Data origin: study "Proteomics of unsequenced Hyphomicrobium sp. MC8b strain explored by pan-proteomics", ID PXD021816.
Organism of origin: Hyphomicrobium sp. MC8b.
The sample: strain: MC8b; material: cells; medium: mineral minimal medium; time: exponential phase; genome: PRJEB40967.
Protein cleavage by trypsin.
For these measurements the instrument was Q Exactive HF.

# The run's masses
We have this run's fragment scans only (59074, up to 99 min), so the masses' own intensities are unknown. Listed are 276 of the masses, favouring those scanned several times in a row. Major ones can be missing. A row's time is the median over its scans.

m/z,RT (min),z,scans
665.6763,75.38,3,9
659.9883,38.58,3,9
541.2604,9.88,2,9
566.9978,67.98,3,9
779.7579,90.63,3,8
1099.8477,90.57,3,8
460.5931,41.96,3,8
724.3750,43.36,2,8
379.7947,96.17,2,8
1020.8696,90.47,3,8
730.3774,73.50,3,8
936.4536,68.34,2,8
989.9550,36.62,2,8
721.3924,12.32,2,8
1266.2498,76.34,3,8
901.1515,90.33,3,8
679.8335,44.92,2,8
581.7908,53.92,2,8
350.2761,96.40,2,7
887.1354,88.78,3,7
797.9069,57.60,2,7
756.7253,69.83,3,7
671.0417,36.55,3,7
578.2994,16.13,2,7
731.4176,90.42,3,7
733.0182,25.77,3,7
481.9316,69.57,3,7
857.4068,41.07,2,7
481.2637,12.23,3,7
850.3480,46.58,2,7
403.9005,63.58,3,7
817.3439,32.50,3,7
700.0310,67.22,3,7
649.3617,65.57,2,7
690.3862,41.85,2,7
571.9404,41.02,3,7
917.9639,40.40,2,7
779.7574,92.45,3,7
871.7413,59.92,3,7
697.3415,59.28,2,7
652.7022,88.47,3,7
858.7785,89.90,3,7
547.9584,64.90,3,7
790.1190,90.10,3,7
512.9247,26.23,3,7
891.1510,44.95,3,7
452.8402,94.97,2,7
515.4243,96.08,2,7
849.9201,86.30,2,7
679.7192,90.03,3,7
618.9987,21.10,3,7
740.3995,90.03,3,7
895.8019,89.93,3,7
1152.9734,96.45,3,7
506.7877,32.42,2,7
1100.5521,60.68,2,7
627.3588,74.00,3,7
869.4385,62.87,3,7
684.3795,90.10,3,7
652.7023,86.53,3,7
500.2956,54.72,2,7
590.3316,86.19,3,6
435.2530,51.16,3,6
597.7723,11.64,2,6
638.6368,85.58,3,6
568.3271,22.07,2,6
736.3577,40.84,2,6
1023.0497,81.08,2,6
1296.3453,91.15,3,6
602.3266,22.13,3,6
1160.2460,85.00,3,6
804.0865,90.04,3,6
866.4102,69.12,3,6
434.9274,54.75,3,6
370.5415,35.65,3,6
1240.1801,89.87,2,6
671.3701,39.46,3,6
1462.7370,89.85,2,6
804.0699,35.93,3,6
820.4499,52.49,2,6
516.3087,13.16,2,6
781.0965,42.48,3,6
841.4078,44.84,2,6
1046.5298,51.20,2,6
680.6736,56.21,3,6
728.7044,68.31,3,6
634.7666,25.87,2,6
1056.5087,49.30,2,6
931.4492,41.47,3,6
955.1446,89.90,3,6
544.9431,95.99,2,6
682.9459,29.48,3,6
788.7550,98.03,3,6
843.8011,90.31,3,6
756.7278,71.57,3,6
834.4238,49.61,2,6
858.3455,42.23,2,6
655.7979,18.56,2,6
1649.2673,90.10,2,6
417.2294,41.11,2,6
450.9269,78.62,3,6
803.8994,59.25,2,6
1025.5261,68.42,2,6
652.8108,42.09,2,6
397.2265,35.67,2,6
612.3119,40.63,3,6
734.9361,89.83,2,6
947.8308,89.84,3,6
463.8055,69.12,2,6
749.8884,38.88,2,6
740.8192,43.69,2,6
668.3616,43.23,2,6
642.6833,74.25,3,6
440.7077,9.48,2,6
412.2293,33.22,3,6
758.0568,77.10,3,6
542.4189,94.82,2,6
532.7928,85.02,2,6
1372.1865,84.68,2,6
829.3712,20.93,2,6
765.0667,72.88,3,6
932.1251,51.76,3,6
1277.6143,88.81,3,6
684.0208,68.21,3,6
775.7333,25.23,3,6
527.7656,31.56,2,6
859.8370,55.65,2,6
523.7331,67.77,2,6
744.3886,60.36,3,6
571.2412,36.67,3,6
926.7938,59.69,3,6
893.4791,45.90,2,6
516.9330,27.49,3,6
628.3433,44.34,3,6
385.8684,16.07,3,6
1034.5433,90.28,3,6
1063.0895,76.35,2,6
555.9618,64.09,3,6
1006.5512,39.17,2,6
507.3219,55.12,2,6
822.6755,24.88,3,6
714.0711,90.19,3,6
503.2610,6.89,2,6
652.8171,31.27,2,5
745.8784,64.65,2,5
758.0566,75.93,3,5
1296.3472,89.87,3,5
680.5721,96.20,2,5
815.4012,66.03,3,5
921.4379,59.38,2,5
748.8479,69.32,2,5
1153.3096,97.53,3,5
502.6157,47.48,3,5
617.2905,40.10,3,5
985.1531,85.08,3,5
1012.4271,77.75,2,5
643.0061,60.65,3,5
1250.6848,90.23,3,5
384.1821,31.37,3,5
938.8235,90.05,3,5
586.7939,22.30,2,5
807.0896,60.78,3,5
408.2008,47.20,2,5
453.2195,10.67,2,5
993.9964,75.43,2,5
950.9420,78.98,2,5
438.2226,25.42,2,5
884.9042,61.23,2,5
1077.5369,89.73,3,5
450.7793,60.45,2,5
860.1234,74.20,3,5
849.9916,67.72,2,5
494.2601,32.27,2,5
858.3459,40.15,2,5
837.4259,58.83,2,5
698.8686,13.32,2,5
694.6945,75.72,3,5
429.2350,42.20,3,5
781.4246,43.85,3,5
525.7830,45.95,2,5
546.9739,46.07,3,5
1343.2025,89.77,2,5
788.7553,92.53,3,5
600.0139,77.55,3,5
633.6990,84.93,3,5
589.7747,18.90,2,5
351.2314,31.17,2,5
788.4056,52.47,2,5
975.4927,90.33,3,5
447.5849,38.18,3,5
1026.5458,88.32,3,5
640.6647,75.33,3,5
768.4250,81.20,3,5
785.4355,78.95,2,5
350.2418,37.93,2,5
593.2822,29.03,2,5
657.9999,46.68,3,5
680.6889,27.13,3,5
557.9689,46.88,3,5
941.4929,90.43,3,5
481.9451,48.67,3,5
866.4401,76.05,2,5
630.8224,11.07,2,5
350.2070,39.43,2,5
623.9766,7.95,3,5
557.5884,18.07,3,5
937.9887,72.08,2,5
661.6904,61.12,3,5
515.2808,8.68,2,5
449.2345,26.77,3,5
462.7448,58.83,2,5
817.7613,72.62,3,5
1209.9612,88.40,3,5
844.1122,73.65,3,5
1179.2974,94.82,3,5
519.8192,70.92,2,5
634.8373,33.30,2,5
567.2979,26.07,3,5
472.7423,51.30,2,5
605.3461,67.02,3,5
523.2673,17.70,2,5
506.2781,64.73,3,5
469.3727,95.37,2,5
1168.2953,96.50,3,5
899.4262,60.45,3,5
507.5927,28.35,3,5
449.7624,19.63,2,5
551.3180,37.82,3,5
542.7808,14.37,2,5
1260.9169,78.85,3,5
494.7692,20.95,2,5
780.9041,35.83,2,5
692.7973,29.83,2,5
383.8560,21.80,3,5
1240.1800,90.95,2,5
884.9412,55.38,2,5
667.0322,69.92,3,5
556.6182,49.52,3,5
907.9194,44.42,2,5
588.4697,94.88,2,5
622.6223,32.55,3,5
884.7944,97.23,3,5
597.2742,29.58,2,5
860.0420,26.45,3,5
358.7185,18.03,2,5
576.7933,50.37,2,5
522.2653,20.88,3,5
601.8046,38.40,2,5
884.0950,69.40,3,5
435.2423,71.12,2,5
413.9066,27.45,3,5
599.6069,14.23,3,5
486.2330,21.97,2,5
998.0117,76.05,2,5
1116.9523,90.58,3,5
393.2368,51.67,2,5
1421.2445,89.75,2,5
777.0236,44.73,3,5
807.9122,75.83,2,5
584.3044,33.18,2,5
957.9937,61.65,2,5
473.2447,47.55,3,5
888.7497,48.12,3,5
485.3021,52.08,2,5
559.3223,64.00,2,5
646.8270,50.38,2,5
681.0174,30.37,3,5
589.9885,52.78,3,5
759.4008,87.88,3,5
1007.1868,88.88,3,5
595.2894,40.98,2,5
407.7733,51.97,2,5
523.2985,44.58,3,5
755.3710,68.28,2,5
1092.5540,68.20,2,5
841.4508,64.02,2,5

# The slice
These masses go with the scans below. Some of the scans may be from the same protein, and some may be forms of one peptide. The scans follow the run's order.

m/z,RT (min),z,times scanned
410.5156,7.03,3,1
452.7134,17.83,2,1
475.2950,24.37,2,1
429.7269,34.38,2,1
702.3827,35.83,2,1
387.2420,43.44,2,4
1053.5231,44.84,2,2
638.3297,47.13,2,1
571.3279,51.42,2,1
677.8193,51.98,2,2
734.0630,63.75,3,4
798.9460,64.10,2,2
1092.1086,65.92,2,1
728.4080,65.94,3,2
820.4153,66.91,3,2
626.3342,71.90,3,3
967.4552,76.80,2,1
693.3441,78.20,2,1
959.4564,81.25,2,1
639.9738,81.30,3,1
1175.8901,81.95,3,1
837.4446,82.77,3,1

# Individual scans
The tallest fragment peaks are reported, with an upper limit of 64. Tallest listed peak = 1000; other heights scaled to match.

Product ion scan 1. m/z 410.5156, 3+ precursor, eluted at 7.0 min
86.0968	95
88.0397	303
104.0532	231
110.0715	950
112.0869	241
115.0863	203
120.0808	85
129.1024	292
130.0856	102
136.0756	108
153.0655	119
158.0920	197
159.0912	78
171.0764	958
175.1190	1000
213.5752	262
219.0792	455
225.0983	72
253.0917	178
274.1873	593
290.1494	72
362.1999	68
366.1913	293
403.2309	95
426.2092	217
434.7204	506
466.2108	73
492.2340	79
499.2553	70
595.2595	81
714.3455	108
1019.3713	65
Possible sequences: {"DMDHGRDEVR": "95%"}
Source protein: DNA 3'-5' helicase (HYPDE_34523, N0BDL8, Hyphomicrobium denitrificans)
Ion assignments:
a1	88.04
M immonium	104.05
H immonium	110.07
R-NH3 immonium	112.09
y1-NH3	158.09
y1	175.12
a2	219.08
int. DH-CO	225.10
int. DH	253.09
y2	274.19
y7 3+	290.15
y6 2+	366.19
y3	403.23
y7-NH3 2+	426.21
y7 2+	434.72
int. DHGR	466.21
y8 2+	492.23
y6-NH3	714.35

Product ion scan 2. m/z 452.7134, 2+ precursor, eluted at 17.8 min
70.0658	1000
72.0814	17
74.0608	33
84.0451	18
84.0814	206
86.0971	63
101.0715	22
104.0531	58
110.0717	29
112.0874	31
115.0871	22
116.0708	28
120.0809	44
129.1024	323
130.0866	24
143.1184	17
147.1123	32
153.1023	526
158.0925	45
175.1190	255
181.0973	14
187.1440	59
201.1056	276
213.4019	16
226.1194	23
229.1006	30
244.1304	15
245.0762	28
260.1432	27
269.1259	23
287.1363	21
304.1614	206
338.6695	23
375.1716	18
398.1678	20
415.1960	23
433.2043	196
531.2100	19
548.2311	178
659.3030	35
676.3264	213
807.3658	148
Possible sequences: {"PMKDEER": "99%"}
Source protein: Fructose-1,6-bisphosphatase (SAMN04488557_1551, A0A1I7NCB8, Hyphomicrobium facile)
Ion assignments:
P immonium	70.07
E-H2O immonium	84.05
K-NH3 immonium	84.08
M immonium	104.05
R-NH3 immonium	112.09
y1-NH3	158.09
y1	175.12
a2	201.11
b2	229.10
int. KD	244.13
int. DE	245.08
int. MK	260.14
y2-NH3	287.14
y2	304.16
y5 2+	338.67
int. MKD	375.17
y3-H2O	415.20
y3	433.20
y4-NH3	531.21
y4	548.23
y5-NH3	659.30
y5	676.33
y6	807.37

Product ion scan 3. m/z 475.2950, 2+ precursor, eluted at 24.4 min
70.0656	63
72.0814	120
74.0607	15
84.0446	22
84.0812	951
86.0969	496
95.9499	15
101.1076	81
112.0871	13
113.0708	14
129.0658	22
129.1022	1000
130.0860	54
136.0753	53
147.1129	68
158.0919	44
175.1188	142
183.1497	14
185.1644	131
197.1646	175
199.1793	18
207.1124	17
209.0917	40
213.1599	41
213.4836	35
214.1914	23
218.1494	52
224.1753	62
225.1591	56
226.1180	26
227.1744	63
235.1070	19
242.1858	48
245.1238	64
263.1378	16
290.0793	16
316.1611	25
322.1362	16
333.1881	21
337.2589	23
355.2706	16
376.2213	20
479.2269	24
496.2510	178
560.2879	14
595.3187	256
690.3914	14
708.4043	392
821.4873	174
Possible sequences: {"KILVYASR": "80%", "KLLVYASR": "15%"}
Source protein: Glutathione reductase (HYPDE_31063, N0B6N3, Hyphomicrobium denitrificans)
Ion assignments (best match):
V immonium	72.08
K-NH3 immonium	84.08
L/I immonium	86.10
a1	101.11
R-NH3 immonium	112.09
Y immonium	136.08
y1-NH3	158.09
y1	175.12
int. LV-CO	185.16
int. IL-CO	199.18
int. YA-CO	207.11
int. LV	213.16
a2	214.19
b2-H2O	224.18
b2-NH3	225.16
int. IL	227.17
int. YA	235.11
b2	242.19
y2-NH3	245.12
int. VY	263.14
y3-NH3	316.16
y3	333.19
b3-H2O	337.26
b3	355.27
int. LVY	376.22
y4-NH3	479.23
y4	496.25
y5	595.32
y6-H2O	690.39
y6	708.40
y7	821.49

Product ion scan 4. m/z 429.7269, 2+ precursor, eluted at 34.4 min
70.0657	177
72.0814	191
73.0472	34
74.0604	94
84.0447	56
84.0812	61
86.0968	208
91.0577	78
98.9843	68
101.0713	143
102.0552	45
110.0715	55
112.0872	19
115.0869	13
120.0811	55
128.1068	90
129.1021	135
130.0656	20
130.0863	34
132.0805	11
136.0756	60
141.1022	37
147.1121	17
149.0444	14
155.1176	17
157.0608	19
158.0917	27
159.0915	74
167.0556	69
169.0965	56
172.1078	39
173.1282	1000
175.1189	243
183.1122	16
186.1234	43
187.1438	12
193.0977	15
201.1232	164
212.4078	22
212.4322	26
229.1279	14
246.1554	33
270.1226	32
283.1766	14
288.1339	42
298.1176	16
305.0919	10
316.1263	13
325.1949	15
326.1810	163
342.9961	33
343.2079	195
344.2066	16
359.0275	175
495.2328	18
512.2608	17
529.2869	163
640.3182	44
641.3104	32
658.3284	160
Possible sequences: {"TVEWPAR": "99%"}
Ion assignments:
P immonium	70.07
V immonium	72.08
a1	74.06
E-H2O immonium	84.04
E immonium	102.06
R-NH3 immonium	112.09
int. PA-CO	141.10
y1-NH3	158.09
W immonium	159.09
int. PA	169.10
a2	173.13
y1	175.12
b2-H2O	183.11
b2	201.12
y2-NH3	229.13
y2	246.16
int. EW-CO	288.13
int. EW-H2O	298.12
int. EW	316.13
y3-H2O	325.19
y3-NH3	326.18
y3	343.21
y4-NH3	512.26
y4	529.29
y5-H2O	640.32
y5	658.33

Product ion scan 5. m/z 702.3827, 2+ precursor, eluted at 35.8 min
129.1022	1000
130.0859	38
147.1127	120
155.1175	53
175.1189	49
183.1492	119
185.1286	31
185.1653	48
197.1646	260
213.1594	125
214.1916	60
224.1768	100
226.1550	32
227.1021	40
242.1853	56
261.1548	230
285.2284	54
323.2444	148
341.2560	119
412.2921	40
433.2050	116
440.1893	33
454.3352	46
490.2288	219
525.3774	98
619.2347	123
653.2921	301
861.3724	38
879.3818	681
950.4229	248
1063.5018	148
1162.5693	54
Possible sequences: {"KLVLAPEYGGDGGK": "99%"}
Source protein: Glucose/arabinose dehydrogenase, beta-propeller fold (SAMN04488557_1898, A0A1I7NF26, Hyphomicrobium facile)
Ion assignments:
y1-H2O	129.10
y1-NH3	130.09
y1	147.11
int. LA	185.13
int. LV-CO	185.17
int. LV	213.16
a2	214.19
b2-H2O	224.18
int. PE	227.10
b2	242.19
y3	261.15
b3-H2O	323.24
b3	341.26
y5	433.21
y9 2+	440.19
b4	454.34
y6	490.23
b5	525.38
int. PEYGGD	619.23
y7	653.29
y9-H2O	861.37
y9	879.38
y10	950.42
y11	1063.50
y12	1162.57

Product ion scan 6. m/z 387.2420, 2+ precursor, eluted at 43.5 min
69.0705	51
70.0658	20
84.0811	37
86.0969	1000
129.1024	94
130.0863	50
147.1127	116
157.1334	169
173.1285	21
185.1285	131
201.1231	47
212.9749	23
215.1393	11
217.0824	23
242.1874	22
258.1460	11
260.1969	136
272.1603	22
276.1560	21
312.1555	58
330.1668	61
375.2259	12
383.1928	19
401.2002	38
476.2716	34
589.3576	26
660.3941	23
Possible sequences: {"IALTDIK": "99%"}
Source protein: Aconitate hydratase (SAMN04488557_3272, A0A1I7NSK1, Hyphomicrobium facile)
Ion assignments:
K-NH3 immonium	84.08
L/I immonium	86.10
y1-H2O	129.10
y1-NH3	130.09
y1	147.11
a2	157.13
b2	185.13
int. LT	215.14
int. TD	217.08
y2-H2O	242.19
y2	260.20
int. LTD-H2O	312.16
int. LTD	330.17
y3	375.23
int. ALTD	401.20
y4	476.27
y5	589.36
y6	660.39

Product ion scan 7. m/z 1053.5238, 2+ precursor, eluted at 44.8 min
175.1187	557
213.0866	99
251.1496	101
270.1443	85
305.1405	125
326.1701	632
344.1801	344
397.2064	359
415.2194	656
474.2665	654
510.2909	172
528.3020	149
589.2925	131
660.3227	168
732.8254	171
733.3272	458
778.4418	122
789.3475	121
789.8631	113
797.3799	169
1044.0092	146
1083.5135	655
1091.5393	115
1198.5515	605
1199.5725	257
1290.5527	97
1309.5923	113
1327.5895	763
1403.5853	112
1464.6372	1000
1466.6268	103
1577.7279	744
Possible sequences: none found

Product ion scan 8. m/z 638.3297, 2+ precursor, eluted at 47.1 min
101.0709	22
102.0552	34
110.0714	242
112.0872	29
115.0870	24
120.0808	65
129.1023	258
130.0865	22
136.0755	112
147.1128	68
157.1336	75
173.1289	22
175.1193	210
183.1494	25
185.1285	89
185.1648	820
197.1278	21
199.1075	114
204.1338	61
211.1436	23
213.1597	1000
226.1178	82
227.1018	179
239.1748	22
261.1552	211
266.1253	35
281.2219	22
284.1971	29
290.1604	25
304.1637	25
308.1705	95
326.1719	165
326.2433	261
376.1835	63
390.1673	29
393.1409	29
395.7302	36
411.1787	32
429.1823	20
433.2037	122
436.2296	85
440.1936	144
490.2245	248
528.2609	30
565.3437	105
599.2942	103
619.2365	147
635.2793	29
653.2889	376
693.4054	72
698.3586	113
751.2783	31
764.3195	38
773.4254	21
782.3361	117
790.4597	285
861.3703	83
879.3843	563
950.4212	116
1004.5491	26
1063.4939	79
Relative to scan 5, this peptide measures about 128.11 Da lighter. The peaks in common include scan 5's y1, y3, y5, y6, y7, y9, y9 2+ and y10.
Possible sequences: {"LVLAPEYGGDGGK": "90%"}
Source protein: Glucose/arabinose dehydrogenase, beta-propeller fold (SAMN04488557_1898, A0A1I7NF26, Hyphomicrobium facile)
Ion assignments:
E immonium	102.06
y1-H2O	129.10
y1-NH3	130.09
Y immonium	136.08
y1	147.11
int. LA-CO	157.13
int. LA	185.13
a2	185.16
int. PE-CO	199.11
y2	204.13
b2	213.16
int. PE	227.10
y3	261.16
int. VLA	284.20
b3	326.24
y4	376.18
int. PEY	390.17
int. YGGD	393.14
y5	433.20
y9 2+	440.19
y6	490.22
int. PEYGGD	619.24
y7-H2O	635.28
y7	653.29
y8-H2O	764.32
y8	782.34
y9-H2O	861.37
y9	879.38
y10	950.42

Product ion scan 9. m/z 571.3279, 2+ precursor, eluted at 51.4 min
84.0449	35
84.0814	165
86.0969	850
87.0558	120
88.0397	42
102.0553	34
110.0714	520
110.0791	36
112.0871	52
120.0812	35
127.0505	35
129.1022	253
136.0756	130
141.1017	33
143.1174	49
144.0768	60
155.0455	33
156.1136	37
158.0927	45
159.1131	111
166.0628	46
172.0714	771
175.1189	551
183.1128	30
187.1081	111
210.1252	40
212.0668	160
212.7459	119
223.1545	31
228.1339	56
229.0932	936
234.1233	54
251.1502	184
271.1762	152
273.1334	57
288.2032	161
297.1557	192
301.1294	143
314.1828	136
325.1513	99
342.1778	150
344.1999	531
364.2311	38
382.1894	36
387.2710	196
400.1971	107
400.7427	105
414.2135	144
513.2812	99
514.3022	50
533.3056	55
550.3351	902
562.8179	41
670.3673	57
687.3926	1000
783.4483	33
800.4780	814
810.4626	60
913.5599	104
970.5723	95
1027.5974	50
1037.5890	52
Possible sequences: {"NGGILHYVLR": "99%"}
Source protein: Aconitate hydratase (SAMN04488557_3272, A0A1I7NSK1, Hyphomicrobium facile)
Ion assignments:
L/I immonium	86.10
a1	87.06
H immonium	110.07
R-NH3 immonium	112.09
Y immonium	136.08
a2	144.08
b2-NH3	155.05
y1-NH3	158.09
b2	172.07
y1	175.12
b3-NH3	212.07
int. LH-CO	223.15
int. GGI	228.13
b3	229.09
int. LH	251.15
y2-NH3	271.18
int. HY-CO	273.13
y2	288.20
int. HY	301.13
a4	314.18
b4-NH3	325.15
b4	342.18
y5 2+	344.20
int. ILH	364.23
y3	387.27
int. HYV	400.20
y6 2+	400.74
int. LHY	414.21
int. LHYV	513.28
y9 2+	514.30
y4-NH3	533.31
y4	550.34
precursor-NH3 2+	562.82
y5-NH3	670.37
y5	687.39
y6-NH3	783.45
y6	800.48
y7	913.56
y9	1027.60

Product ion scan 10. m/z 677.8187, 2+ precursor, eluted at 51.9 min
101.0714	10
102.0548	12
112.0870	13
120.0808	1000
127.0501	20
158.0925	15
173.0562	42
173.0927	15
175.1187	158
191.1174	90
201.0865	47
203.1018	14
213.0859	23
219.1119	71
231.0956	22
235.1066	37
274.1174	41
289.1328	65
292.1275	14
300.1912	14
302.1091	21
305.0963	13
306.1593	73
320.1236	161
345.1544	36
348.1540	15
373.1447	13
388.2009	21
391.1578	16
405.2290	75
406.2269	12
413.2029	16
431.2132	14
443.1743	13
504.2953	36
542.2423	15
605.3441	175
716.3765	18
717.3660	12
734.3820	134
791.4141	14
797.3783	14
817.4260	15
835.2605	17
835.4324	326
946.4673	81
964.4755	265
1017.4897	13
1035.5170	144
Possible sequences: {"GDFAETETVVMR": "99%"}
Source protein: Fructose-1,6-bisphosphatase (SAMN04488557_1551, A0A1I7NCB8, Hyphomicrobium facile)
Ion assignments:
E immonium	102.05
R-NH3 immonium	112.09
F immonium	120.08
y1-NH3	158.09
b2	173.06
int. AE-CO	173.09
y1	175.12
int. FA-CO	191.12
int. AE	201.09
int. ET-CO	203.10
int. ET-H2O	213.09
int. FA	219.11
int. ET	231.10
y2-NH3	289.13
a3	292.13
int. TVV	300.19
y2	306.16
b3	320.12
int. FAE	348.15
y3-NH3	388.20
b4	391.16
y3	405.23
int. TETV	431.21
y4	504.30
y5	605.34
y6-H2O	716.38
y6-NH3	717.37
y6	734.38
y7-H2O	817.43
y7	835.43
y8-H2O	946.47
y8	964.48
y9	1035.52

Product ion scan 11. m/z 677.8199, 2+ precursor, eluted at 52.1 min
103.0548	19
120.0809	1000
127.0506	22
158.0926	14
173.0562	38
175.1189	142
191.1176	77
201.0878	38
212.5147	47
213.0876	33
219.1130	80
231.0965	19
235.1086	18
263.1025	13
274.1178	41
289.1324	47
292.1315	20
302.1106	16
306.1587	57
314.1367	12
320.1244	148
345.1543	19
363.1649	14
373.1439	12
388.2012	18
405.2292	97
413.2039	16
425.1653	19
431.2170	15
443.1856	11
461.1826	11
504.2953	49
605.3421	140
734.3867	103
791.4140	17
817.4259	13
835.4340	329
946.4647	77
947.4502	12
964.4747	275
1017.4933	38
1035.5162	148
Same precursor as scan 10 and at about the same time. Recurring here: scan 10's y2, y3, y4, y5, y6, y7, y8 and y9.
Possible sequences: {"GDFAETETVVMR": "99%"}
Source protein: Fructose-1,6-bisphosphatase (SAMN04488557_1551, A0A1I7NCB8, Hyphomicrobium facile)
Ion assignments:
F immonium	120.08
y1-NH3	158.09
b2	173.06
y1	175.12
int. FA-CO	191.12
int. AE	201.09
int. ET-H2O	213.09
int. FA	219.11
int. ET	231.10
int. DF-CO	235.11
int. DF	263.10
y2-NH3	289.13
a3	292.13
b3-H2O	302.11
y2	306.16
b3	320.12
y3-NH3	388.20
y3	405.23
int. TETV	431.22
y4	504.30
y5	605.34
y6	734.39
y7-H2O	817.43
y7	835.43
y8-H2O	946.46
y8-NH3	947.45
y8	964.47
y9-H2O	1017.49
y9	1035.52

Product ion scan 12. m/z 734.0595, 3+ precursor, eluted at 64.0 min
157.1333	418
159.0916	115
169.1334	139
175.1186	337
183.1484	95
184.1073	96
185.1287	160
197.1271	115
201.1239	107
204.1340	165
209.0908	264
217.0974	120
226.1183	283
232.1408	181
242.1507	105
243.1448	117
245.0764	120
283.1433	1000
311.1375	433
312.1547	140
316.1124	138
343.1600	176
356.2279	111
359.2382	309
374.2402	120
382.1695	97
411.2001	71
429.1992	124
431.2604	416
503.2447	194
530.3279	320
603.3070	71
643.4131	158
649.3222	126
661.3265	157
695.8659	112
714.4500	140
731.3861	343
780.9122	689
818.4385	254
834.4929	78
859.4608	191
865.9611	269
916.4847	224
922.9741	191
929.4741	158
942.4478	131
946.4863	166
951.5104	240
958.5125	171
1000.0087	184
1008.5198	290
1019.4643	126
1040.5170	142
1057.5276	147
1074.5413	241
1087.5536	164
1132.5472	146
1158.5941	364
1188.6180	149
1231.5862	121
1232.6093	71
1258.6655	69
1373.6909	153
Possible sequences: {"AINGNGIVAAAVLSGNRNFEGR": "90%"}
Source protein: Aconitate hydratase (SAMN04488557_3272, A0A1I7NSK1, Hyphomicrobium facile)
Ion assignments:
a2	157.13
y1	175.12
b2	185.13
y2	232.14
int. VAA	242.15
y13 2+	695.87
y14 2+	731.39
y15 2+	780.91
y17 2+	865.96
y18 2+	922.97
y19 2+	951.51
y20-NH3 2+	1000.01
y20 2+	1008.52
y9-NH3	1019.46
y10-NH3	1132.55
y13-NH3	1373.69

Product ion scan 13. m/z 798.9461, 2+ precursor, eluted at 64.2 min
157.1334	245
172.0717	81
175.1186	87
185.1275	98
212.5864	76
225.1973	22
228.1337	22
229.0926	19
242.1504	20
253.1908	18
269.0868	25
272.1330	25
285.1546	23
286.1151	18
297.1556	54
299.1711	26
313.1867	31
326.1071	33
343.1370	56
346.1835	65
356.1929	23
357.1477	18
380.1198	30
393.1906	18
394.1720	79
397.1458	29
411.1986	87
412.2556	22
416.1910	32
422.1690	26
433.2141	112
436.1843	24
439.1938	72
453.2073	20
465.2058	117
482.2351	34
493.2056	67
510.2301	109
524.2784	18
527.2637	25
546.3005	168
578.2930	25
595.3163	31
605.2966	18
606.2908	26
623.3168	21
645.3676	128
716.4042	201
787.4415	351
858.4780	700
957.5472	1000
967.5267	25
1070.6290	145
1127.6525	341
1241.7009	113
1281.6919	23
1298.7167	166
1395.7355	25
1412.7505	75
Possible sequences: {"AINGNGIVAAAVLSGNR": "99%"}
Source protein: Aconitate hydratase (SAMN04488557_3272, A0A1I7NSK1, Hyphomicrobium facile)
Ion assignments:
a2	157.13
int. NG	172.07
y1	175.12
b2	185.13
int. IN	228.13
int. GNG	229.09
int. VAA	242.15
y2-NH3	272.13
int. ING	285.15
int. NGN	286.12
b3	299.17
int. VAAA	313.19
int. NGNG	343.14
y3	346.18
b4	356.19
y4-NH3	416.19
y4	433.21
b5-NH3	453.21
b6-NH3	510.23
y5	546.30
b7-NH3	623.32
y6	645.37
y7	716.40
y8	787.44
y9	858.48
y10	957.55
y11	1070.63
y12	1127.65
y13	1241.70
y14-NH3	1281.69
y14	1298.72
y15-NH3	1395.74
y15	1412.75

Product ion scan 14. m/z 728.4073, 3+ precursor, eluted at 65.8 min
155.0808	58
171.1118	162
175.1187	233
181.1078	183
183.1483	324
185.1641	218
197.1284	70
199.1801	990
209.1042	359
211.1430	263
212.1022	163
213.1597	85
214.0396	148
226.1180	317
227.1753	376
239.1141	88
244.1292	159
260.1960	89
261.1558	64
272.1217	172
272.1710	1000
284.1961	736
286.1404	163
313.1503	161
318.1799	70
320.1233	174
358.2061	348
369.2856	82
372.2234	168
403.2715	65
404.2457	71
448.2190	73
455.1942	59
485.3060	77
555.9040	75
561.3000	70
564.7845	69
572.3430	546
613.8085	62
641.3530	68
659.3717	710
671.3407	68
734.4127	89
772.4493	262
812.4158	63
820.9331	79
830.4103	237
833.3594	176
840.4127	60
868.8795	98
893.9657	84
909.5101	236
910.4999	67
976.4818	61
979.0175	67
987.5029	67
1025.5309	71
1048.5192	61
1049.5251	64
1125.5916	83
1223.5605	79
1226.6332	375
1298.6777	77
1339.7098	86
Possible sequences: {"ILGLFGDKITTDHISPAGSIK": "99%"}
Source protein: a variant or close relative of Aconitate hydratase (SAMN04488557_3272, A0A1I7NSK1, Hyphomicrobium facile)
Ion assignments:
int. LG	171.11
a2	199.18
int. PAG	226.12
b2	227.18
int. DK	244.13
y2	260.20
b3	284.20
int. SPAG	313.15
int. GLF	318.18
int. FGD	320.12
y4	404.25
int. FGDK	448.22
y6	572.34
y7-H2O	641.35
y7	659.37
y14 2+	734.41
y8	772.45
y17 2+	893.97
y9	909.51
y19 2+	979.02
y11	1125.59
y12	1226.63
y13	1339.71

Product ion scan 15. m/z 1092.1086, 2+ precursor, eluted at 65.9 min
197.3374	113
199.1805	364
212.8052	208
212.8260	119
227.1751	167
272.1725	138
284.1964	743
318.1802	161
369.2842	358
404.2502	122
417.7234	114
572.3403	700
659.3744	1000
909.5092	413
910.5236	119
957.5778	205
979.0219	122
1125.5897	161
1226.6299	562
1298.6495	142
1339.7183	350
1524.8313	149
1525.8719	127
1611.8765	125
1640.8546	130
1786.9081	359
Same neutral mass as scan 14, in a different charge state and at about the same time. The peaks in common include that scan's y4, y6, y7, y9, y11, y12, y13 and y19 2+.
Possible sequences: {"ILGLFGDKITTDHISPAGSIK": "99%"}
Source protein: a variant or close relative of Aconitate hydratase (SAMN04488557_3272, A0A1I7NSK1, Hyphomicrobium facile)
Ion assignments:
a2	199.18
b2	227.18
b3	284.20
int. GLF	318.18
y4	404.25
y6	572.34
y7	659.37
y9	909.51
b9	957.58
y19 2+	979.02
y11	1125.59
y12	1226.63
y13	1339.72
b14	1524.83
b15	1611.88

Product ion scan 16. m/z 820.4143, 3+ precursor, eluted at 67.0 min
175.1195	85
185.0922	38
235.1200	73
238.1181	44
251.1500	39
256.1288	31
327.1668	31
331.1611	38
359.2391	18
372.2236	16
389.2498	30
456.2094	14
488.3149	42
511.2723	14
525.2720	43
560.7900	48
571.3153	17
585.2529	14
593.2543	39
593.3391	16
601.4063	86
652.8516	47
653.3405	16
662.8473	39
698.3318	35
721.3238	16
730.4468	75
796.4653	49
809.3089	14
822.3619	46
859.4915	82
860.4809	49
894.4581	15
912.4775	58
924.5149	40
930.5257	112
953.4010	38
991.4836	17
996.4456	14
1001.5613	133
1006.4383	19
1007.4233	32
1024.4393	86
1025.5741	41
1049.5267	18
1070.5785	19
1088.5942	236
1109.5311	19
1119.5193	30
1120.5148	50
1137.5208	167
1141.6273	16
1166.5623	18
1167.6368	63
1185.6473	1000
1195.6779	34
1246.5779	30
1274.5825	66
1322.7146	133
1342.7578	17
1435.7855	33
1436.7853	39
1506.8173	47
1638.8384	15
Possible sequences: {"KADFDQTM(+15.99)ALHPSAAEELVTLR": "99%"}
Source protein: a variant or close relative of Glutathione reductase (HYPDE_31063, N0B6N3, Hyphomicrobium denitrificans)
Ion assignments:
y1	175.12
int. PS	185.09
int. HP	235.12
int. PSA-H2O	238.12
int. LH	251.15
int. PSA	256.13
int. PSAA	327.17
y3-NH3	372.22
y3	389.25
int. PSAAE	456.21
y4	488.31
int. PSAAEE	585.25
y5	601.41
y12-H2O 2+	652.85
y12-NH3 2+	653.34
b13-NH3 2+	721.32
y6	730.45
y7	859.49
y8	930.53
b8	953.40
a9	996.45
y9	1001.56
b9-H2O	1006.44
b9-NH3	1007.42
b9	1024.44
y10-H2O	1070.58
y10	1088.59
a10	1109.53
b10-H2O	1119.52
b10	1137.52
y11-H2O	1167.64
y11	1185.65
b11	1274.58
y12	1322.71
y13	1435.79
y13 isotope	1436.79
y14	1506.82

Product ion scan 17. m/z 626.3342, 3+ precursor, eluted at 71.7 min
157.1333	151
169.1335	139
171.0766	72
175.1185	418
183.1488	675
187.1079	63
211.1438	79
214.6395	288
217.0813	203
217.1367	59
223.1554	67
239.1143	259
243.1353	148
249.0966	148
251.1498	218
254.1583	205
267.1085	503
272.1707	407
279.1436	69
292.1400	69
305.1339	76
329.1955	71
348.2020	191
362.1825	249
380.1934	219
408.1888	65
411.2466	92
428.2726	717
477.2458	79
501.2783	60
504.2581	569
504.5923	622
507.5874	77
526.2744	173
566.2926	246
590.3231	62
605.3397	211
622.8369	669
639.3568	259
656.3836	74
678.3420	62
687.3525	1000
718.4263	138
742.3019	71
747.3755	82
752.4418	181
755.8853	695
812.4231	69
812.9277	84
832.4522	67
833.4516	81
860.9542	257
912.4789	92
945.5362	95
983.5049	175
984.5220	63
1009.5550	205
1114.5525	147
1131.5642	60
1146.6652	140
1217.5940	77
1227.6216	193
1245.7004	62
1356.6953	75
Possible sequences: {"GVPIHEIMAC(+57.02)ILDRPR": "99%"}
Source protein: Fructose-1,6-bisphosphatase (SAMN04488557_1551, A0A1I7NCB8, Hyphomicrobium facile)
Ion assignments:
y1	175.12
int. PI-CO	183.15
int. PI	211.14
y3 2+	214.64
int. IH-CO	223.16
int. HE-CO	239.11
int. EI	243.14
int. HE-H2O	249.10
int. IH	251.15
y2-H2O	254.16
int. HE	267.11
y2	272.17
int. PIH	348.20
int. IHE-H2O	362.18
int. IHE	380.19
y3-NH3	411.25
y3	428.27
int. PIHE	477.25
y4-NH3	526.27
y9 2+	566.29
y10 2+	622.84
y5-NH3	639.36
y5	656.38
y11-H2O 2+	678.34
y11 2+	687.35
y12-NH3 2+	747.38
y6-NH3	752.44
y12 2+	755.89
y13 2+	812.42
y13 2+ isotope	812.93
y14 2+	860.95
y7-NH3	912.48
y8-NH3	983.50
y9-NH3	1114.55
y9	1131.56
y10-NH3	1227.62
y11-NH3	1356.70

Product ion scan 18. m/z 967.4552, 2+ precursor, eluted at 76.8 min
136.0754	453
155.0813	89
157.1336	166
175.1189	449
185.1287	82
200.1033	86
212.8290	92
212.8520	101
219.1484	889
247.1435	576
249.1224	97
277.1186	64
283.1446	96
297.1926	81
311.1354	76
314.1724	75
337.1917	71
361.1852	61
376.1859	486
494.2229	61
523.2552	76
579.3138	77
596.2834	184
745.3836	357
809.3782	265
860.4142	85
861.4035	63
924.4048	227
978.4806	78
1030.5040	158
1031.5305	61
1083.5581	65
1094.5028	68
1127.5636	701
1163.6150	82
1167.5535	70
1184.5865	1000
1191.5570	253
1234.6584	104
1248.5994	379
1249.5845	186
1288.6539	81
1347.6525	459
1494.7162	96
Possible sequences: {"FVEFYGPGLDSM(+15.99)TLADR": "99%"}
Source protein: a variant or close relative of Aconitate hydratase (SAMN04488557_3272, A0A1I7NSK1, Hyphomicrobium facile)
Ion assignments:
Y immonium	136.08
int. GP	155.08
int. LA-CO	157.13
y1	175.12
int. LA	185.13
a2	219.15
b2	247.14
int. EF-CO	249.12
int. EF	277.12
int. FY-CO	283.14
int. FY	311.14
y3	361.19
b3	376.19
b4	523.26
y11 2+	596.28
y7-CH4SO	745.38
y7	809.38
y8-CH4SO	860.41
y8	924.40
y10	1094.50
y11-CH4SO	1127.56
y12-CH4SO	1184.59
y11	1191.56
y12	1248.60
y13-CH4SO	1347.65
y14-CH4SO	1494.72

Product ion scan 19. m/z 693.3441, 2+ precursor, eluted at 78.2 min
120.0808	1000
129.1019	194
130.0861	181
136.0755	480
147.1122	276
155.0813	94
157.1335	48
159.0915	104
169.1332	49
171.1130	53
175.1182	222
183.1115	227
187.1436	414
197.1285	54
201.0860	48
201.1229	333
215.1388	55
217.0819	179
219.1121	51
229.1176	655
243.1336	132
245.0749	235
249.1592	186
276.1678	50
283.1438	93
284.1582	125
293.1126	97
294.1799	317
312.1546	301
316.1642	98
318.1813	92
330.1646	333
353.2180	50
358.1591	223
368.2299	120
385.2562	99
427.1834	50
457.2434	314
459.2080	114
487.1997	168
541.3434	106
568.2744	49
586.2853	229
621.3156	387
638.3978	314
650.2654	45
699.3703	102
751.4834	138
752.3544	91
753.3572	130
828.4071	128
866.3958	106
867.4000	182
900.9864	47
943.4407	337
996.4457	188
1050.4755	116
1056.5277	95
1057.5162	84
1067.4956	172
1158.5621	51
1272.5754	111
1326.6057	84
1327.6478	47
Possible sequences: {"IDTLDEIEYFK": "99%"}
Source protein: a variant or close relative of Aconitate hydratase (SAMN04488557_3272, A0A1I7NSK1, Hyphomicrobium facile)
Ion assignments:
F immonium	120.08
y1-H2O	129.10
y1-NH3	130.09
Y immonium	136.08
y1	147.11
int. TL-CO	187.14
int. TL-H2O	197.13
a2	201.12
int. TL	215.14
int. DT	217.08
b2	229.12
int. EI	243.13
int. DE	245.07
y2-H2O	276.17
int. EY	293.11
y2	294.18
b3-H2O	312.15
b3	330.16
int. LDE	358.16
y3	457.24
int. TLDE	459.21
int. DEIE	487.20
y4-H2O	568.27
y4	586.29
y5	699.37
y6	828.41
y7	943.44
y8	1056.53

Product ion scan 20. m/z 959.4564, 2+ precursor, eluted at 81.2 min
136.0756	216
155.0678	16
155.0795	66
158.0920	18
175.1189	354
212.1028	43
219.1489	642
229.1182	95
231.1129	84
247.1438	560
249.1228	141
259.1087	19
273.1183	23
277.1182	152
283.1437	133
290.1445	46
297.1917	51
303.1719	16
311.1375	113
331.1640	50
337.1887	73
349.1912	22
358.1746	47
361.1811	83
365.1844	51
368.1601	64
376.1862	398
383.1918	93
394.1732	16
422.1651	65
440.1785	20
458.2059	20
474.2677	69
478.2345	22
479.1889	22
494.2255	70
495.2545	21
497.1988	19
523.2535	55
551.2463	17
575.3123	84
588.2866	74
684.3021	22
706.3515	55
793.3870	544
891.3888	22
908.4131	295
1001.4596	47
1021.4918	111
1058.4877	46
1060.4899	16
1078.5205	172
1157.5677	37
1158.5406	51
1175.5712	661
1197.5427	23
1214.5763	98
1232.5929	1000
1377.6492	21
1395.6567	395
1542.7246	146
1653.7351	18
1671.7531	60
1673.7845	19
Compared with scan 18, this peptide measures about 16.00 Da lighter. Shared peaks include that scan's b2, b3, b4, y1 and y3. Moved by the same mass, divided by the ion's charge: scan 18's y7 to 793.39, y8 to 908.41, y10 to 1078.52, y11 to 1175.57, y11 2+ to 588.29.
Possible sequences: {"FVEFYGPGLDSMTLADR": "99%"}
Source protein: a variant or close relative of Aconitate hydratase (SAMN04488557_3272, A0A1I7NSK1, Hyphomicrobium facile)
Ion assignments:
Y immonium	136.08
int. GP	155.08
y1-NH3	158.09
y1	175.12
int. GPG	212.10
a2	219.15
int. VE	229.12
b2	247.14
int. EF-CO	249.12
int. EF-H2O	259.11
y2-NH3	273.12
int. EF	277.12
int. FY-CO	283.14
y2	290.14
int. FY	311.14
b3-H2O	358.17
y3	361.18
int. FYG	368.16
b3	376.19
int. PGLD	383.19
int. EFY	440.18
y4	474.27
int. EFYG	497.20
b4	523.25
y5	575.31
y11 2+	588.29
y6	706.35
y7	793.39
y8-NH3	891.39
y8	908.41
y9	1021.49
y10	1078.52
y11-H2O	1157.57
y11-NH3	1158.54
y11	1175.57
y12-H2O	1214.58
y12	1232.59
y13-H2O	1377.65
y13	1395.66
y14	1542.72
y15	1671.75

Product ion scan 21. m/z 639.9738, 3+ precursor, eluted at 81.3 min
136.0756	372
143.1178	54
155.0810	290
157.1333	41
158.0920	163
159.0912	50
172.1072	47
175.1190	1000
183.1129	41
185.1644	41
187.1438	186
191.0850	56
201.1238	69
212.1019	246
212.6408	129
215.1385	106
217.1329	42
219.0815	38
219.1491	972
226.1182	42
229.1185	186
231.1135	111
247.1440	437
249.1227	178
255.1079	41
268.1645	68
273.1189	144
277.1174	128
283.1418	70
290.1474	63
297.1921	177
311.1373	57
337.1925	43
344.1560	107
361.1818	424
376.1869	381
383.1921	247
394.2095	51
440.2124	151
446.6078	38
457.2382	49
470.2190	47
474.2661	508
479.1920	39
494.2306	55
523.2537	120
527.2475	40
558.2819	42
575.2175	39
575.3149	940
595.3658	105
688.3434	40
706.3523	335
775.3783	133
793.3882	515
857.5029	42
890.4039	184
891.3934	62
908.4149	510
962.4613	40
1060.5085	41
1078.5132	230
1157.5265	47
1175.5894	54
The same neutral mass as scan 20, at another charge and at about the same time. The peaks in common include that scan's y3, y4, y5, y6, y7, y8, y10 and y11.
Possible sequences: {"FVEFYGPGLDSMTLADR": "99%"}
Source protein: a variant or close relative of Aconitate hydratase (SAMN04488557_3272, A0A1I7NSK1, Hyphomicrobium facile)
Ion assignments:
Y immonium	136.08
int. GP	155.08
y1-NH3	158.09
y1	175.12
int. TL-CO	187.14
int. SM-CO	191.09
int. VE-CO	201.12
int. GPG	212.10
int. TL	215.14
int. SM	219.08
a2	219.15
int. VE	229.12
b2	247.14
int. EF-CO	249.12
int. PGL	268.16
y2-NH3	273.12
int. EF	277.12
int. FY-CO	283.14
y2	290.15
int. FY	311.14
y3-NH3	344.16
y3	361.18
b3	376.19
int. PGLD	383.19
y4-NH3	457.24
y4	474.27
b4	523.25
y5-NH3	558.28
y5	575.31
y6-H2O	688.34
y6	706.35
y7-H2O	775.38
y7	793.39
y8-H2O	890.40
y8-NH3	891.39
y8	908.41
y10-H2O	1060.51
y10	1078.51
y11	1175.59

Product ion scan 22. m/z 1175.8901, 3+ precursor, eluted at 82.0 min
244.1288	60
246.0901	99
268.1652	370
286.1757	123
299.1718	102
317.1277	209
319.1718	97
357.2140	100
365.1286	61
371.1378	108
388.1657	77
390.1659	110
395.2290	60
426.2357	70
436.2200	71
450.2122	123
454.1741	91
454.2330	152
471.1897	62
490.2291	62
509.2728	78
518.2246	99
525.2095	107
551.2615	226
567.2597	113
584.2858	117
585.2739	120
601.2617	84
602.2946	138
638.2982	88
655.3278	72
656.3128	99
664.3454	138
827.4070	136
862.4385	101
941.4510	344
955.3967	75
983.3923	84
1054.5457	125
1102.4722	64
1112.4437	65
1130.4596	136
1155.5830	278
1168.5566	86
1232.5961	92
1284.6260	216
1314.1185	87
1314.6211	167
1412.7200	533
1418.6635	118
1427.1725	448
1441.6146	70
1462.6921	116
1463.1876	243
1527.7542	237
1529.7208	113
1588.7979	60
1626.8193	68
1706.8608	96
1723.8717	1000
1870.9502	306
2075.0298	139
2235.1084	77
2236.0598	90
Possible sequences: unidentified

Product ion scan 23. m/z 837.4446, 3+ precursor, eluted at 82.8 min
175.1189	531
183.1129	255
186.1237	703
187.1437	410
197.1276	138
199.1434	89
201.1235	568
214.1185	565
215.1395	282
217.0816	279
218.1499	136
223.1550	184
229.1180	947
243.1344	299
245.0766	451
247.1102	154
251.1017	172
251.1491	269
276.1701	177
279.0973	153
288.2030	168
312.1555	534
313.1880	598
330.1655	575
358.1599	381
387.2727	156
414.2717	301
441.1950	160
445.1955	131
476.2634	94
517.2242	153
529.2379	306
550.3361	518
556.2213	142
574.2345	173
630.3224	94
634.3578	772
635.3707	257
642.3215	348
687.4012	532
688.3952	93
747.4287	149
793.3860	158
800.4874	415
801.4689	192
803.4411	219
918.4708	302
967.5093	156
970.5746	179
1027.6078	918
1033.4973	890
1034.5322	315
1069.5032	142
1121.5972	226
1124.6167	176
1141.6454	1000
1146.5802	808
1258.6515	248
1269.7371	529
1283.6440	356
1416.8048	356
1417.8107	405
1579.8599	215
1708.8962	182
Possible sequences: {"IDTLDEIEYFKNGGILHYVLR as its M+2 isotope": "99%"}
Source protein: a variant or close relative of Aconitate hydratase (SAMN04488557_3272, A0A1I7NSK1, Hyphomicrobium facile)
Ion assignments:
y1	175.12
int. TL-CO	187.14
int. TL-H2O	197.13
a2	201.12
int. TL	215.14
int. DT	217.08
int. LH-CO	223.16
b2	229.12
int. EI	243.13
int. DE	245.08
int. LH	251.15
int. FK	276.17
y2	288.20
b3-H2O	312.16
b3	330.17
int. LDE	358.16
y3	387.27
int. DTLD	445.20
y4	550.34
y11 2+	635.37
y5	687.40
y6	800.49
y16-NH3 2+	967.51
y8	970.57
y9	1027.61
y10-NH3	1124.62
y10	1141.65
y11	1269.74
y12	1416.80
y12 isotope	1417.81
y13	1579.86
y14	1708.90

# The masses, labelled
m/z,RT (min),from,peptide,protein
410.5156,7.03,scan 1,DMDHGRDEVR,DNA 3'-5' helicase (N0BDL8)
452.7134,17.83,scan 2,PMKDEER,"Fructose-1,6-bisphosphatase (A0A1I7NCB8)"
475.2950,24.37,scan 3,KILVYASR (I or L uncertain),Glutathione reductase (N0B6N3)
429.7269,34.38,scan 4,TVEWPAR,-
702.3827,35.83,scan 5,KLVLAPEYGGDGGK,"Glucose/arabinose dehydrogenase, beta-propeller fold (A0A1I7NF26)"
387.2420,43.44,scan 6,IALTDIK,Aconitate hydratase (A0A1I7NSK1)
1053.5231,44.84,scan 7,no label,-
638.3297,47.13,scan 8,LVLAPEYGGDGGK,"Glucose/arabinose dehydrogenase, beta-propeller fold (A0A1I7NF26)"
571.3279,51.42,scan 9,NGGILHYVLR,Aconitate hydratase (A0A1I7NSK1)
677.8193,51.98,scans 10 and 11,GDFAETETVVMR,"Fructose-1,6-bisphosphatase (A0A1I7NCB8)"
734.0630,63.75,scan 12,AINGNGIVAAAVLSGNRNFEGR,Aconitate hydratase (A0A1I7NSK1)
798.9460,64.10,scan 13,AINGNGIVAAAVLSGNR,Aconitate hydratase (A0A1I7NSK1)
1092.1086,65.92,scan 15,ILGLFGDKITTDHISPAGSIK,a variant or close relative of Aconitate hydratase (A0A1I7NSK1)
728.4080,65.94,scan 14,ILGLFGDKITTDHISPAGSIK,a variant or close relative of Aconitate hydratase (A0A1I7NSK1)
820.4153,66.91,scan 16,KADFDQTM(+15.99)ALHPSAAEELVTLR,a variant or close relative of Glutathione reductase (N0B6N3)
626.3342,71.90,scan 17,GVPIHEIMAC(+57.02)ILDRPR,"Fructose-1,6-bisphosphatase (A0A1I7NCB8)"
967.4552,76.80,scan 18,FVEFYGPGLDSM(+15.99)TLADR,a variant or close relative of Aconitate hydratase (A0A1I7NSK1)
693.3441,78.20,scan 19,IDTLDEIEYFK,a variant or close relative of Aconitate hydratase (A0A1I7NSK1)
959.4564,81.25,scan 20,FVEFYGPGLDSMTLADR,a variant or close relative of Aconitate hydratase (A0A1I7NSK1)
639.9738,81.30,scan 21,FVEFYGPGLDSMTLADR,a variant or close relative of Aconitate hydratase (A0A1I7NSK1)
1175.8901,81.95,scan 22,no label,-
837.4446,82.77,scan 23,IDTLDEIEYFKNGGILHYVLR as its M+2 isotope,a variant or close relative of Aconitate hydratase (A0A1I7NSK1)

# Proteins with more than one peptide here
- Scans 2, 10, 11 and 17: 3 peptides of Fructose-1,6-bisphosphatase (SAMN04488557_1551, A0A1I7NCB8, Hyphomicrobium facile). These scans cover residues 166-181, 250-256 and 301-312 of its 333 residues.
- Scans 3 and 16: 2 peptides of Glutathione reductase (HYPDE_31063, N0B6N3, Hyphomicrobium denitrificans) or of its close relatives.
- Scans 5 and 8: 2 peptides of Glucose/arabinose dehydrogenase, beta-propeller fold (SAMN04488557_1898, A0A1I7NF26, Hyphomicrobium facile). These scans cover residues 307-320 of its 587 residues.
- Scans 6, 9, 12, 13, 14, 15, 18, 19, 20, 21 and 23: 8 peptides of Aconitate hydratase (SAMN04488557_3272, A0A1I7NSK1, Hyphomicrobium facile) or of its close relatives.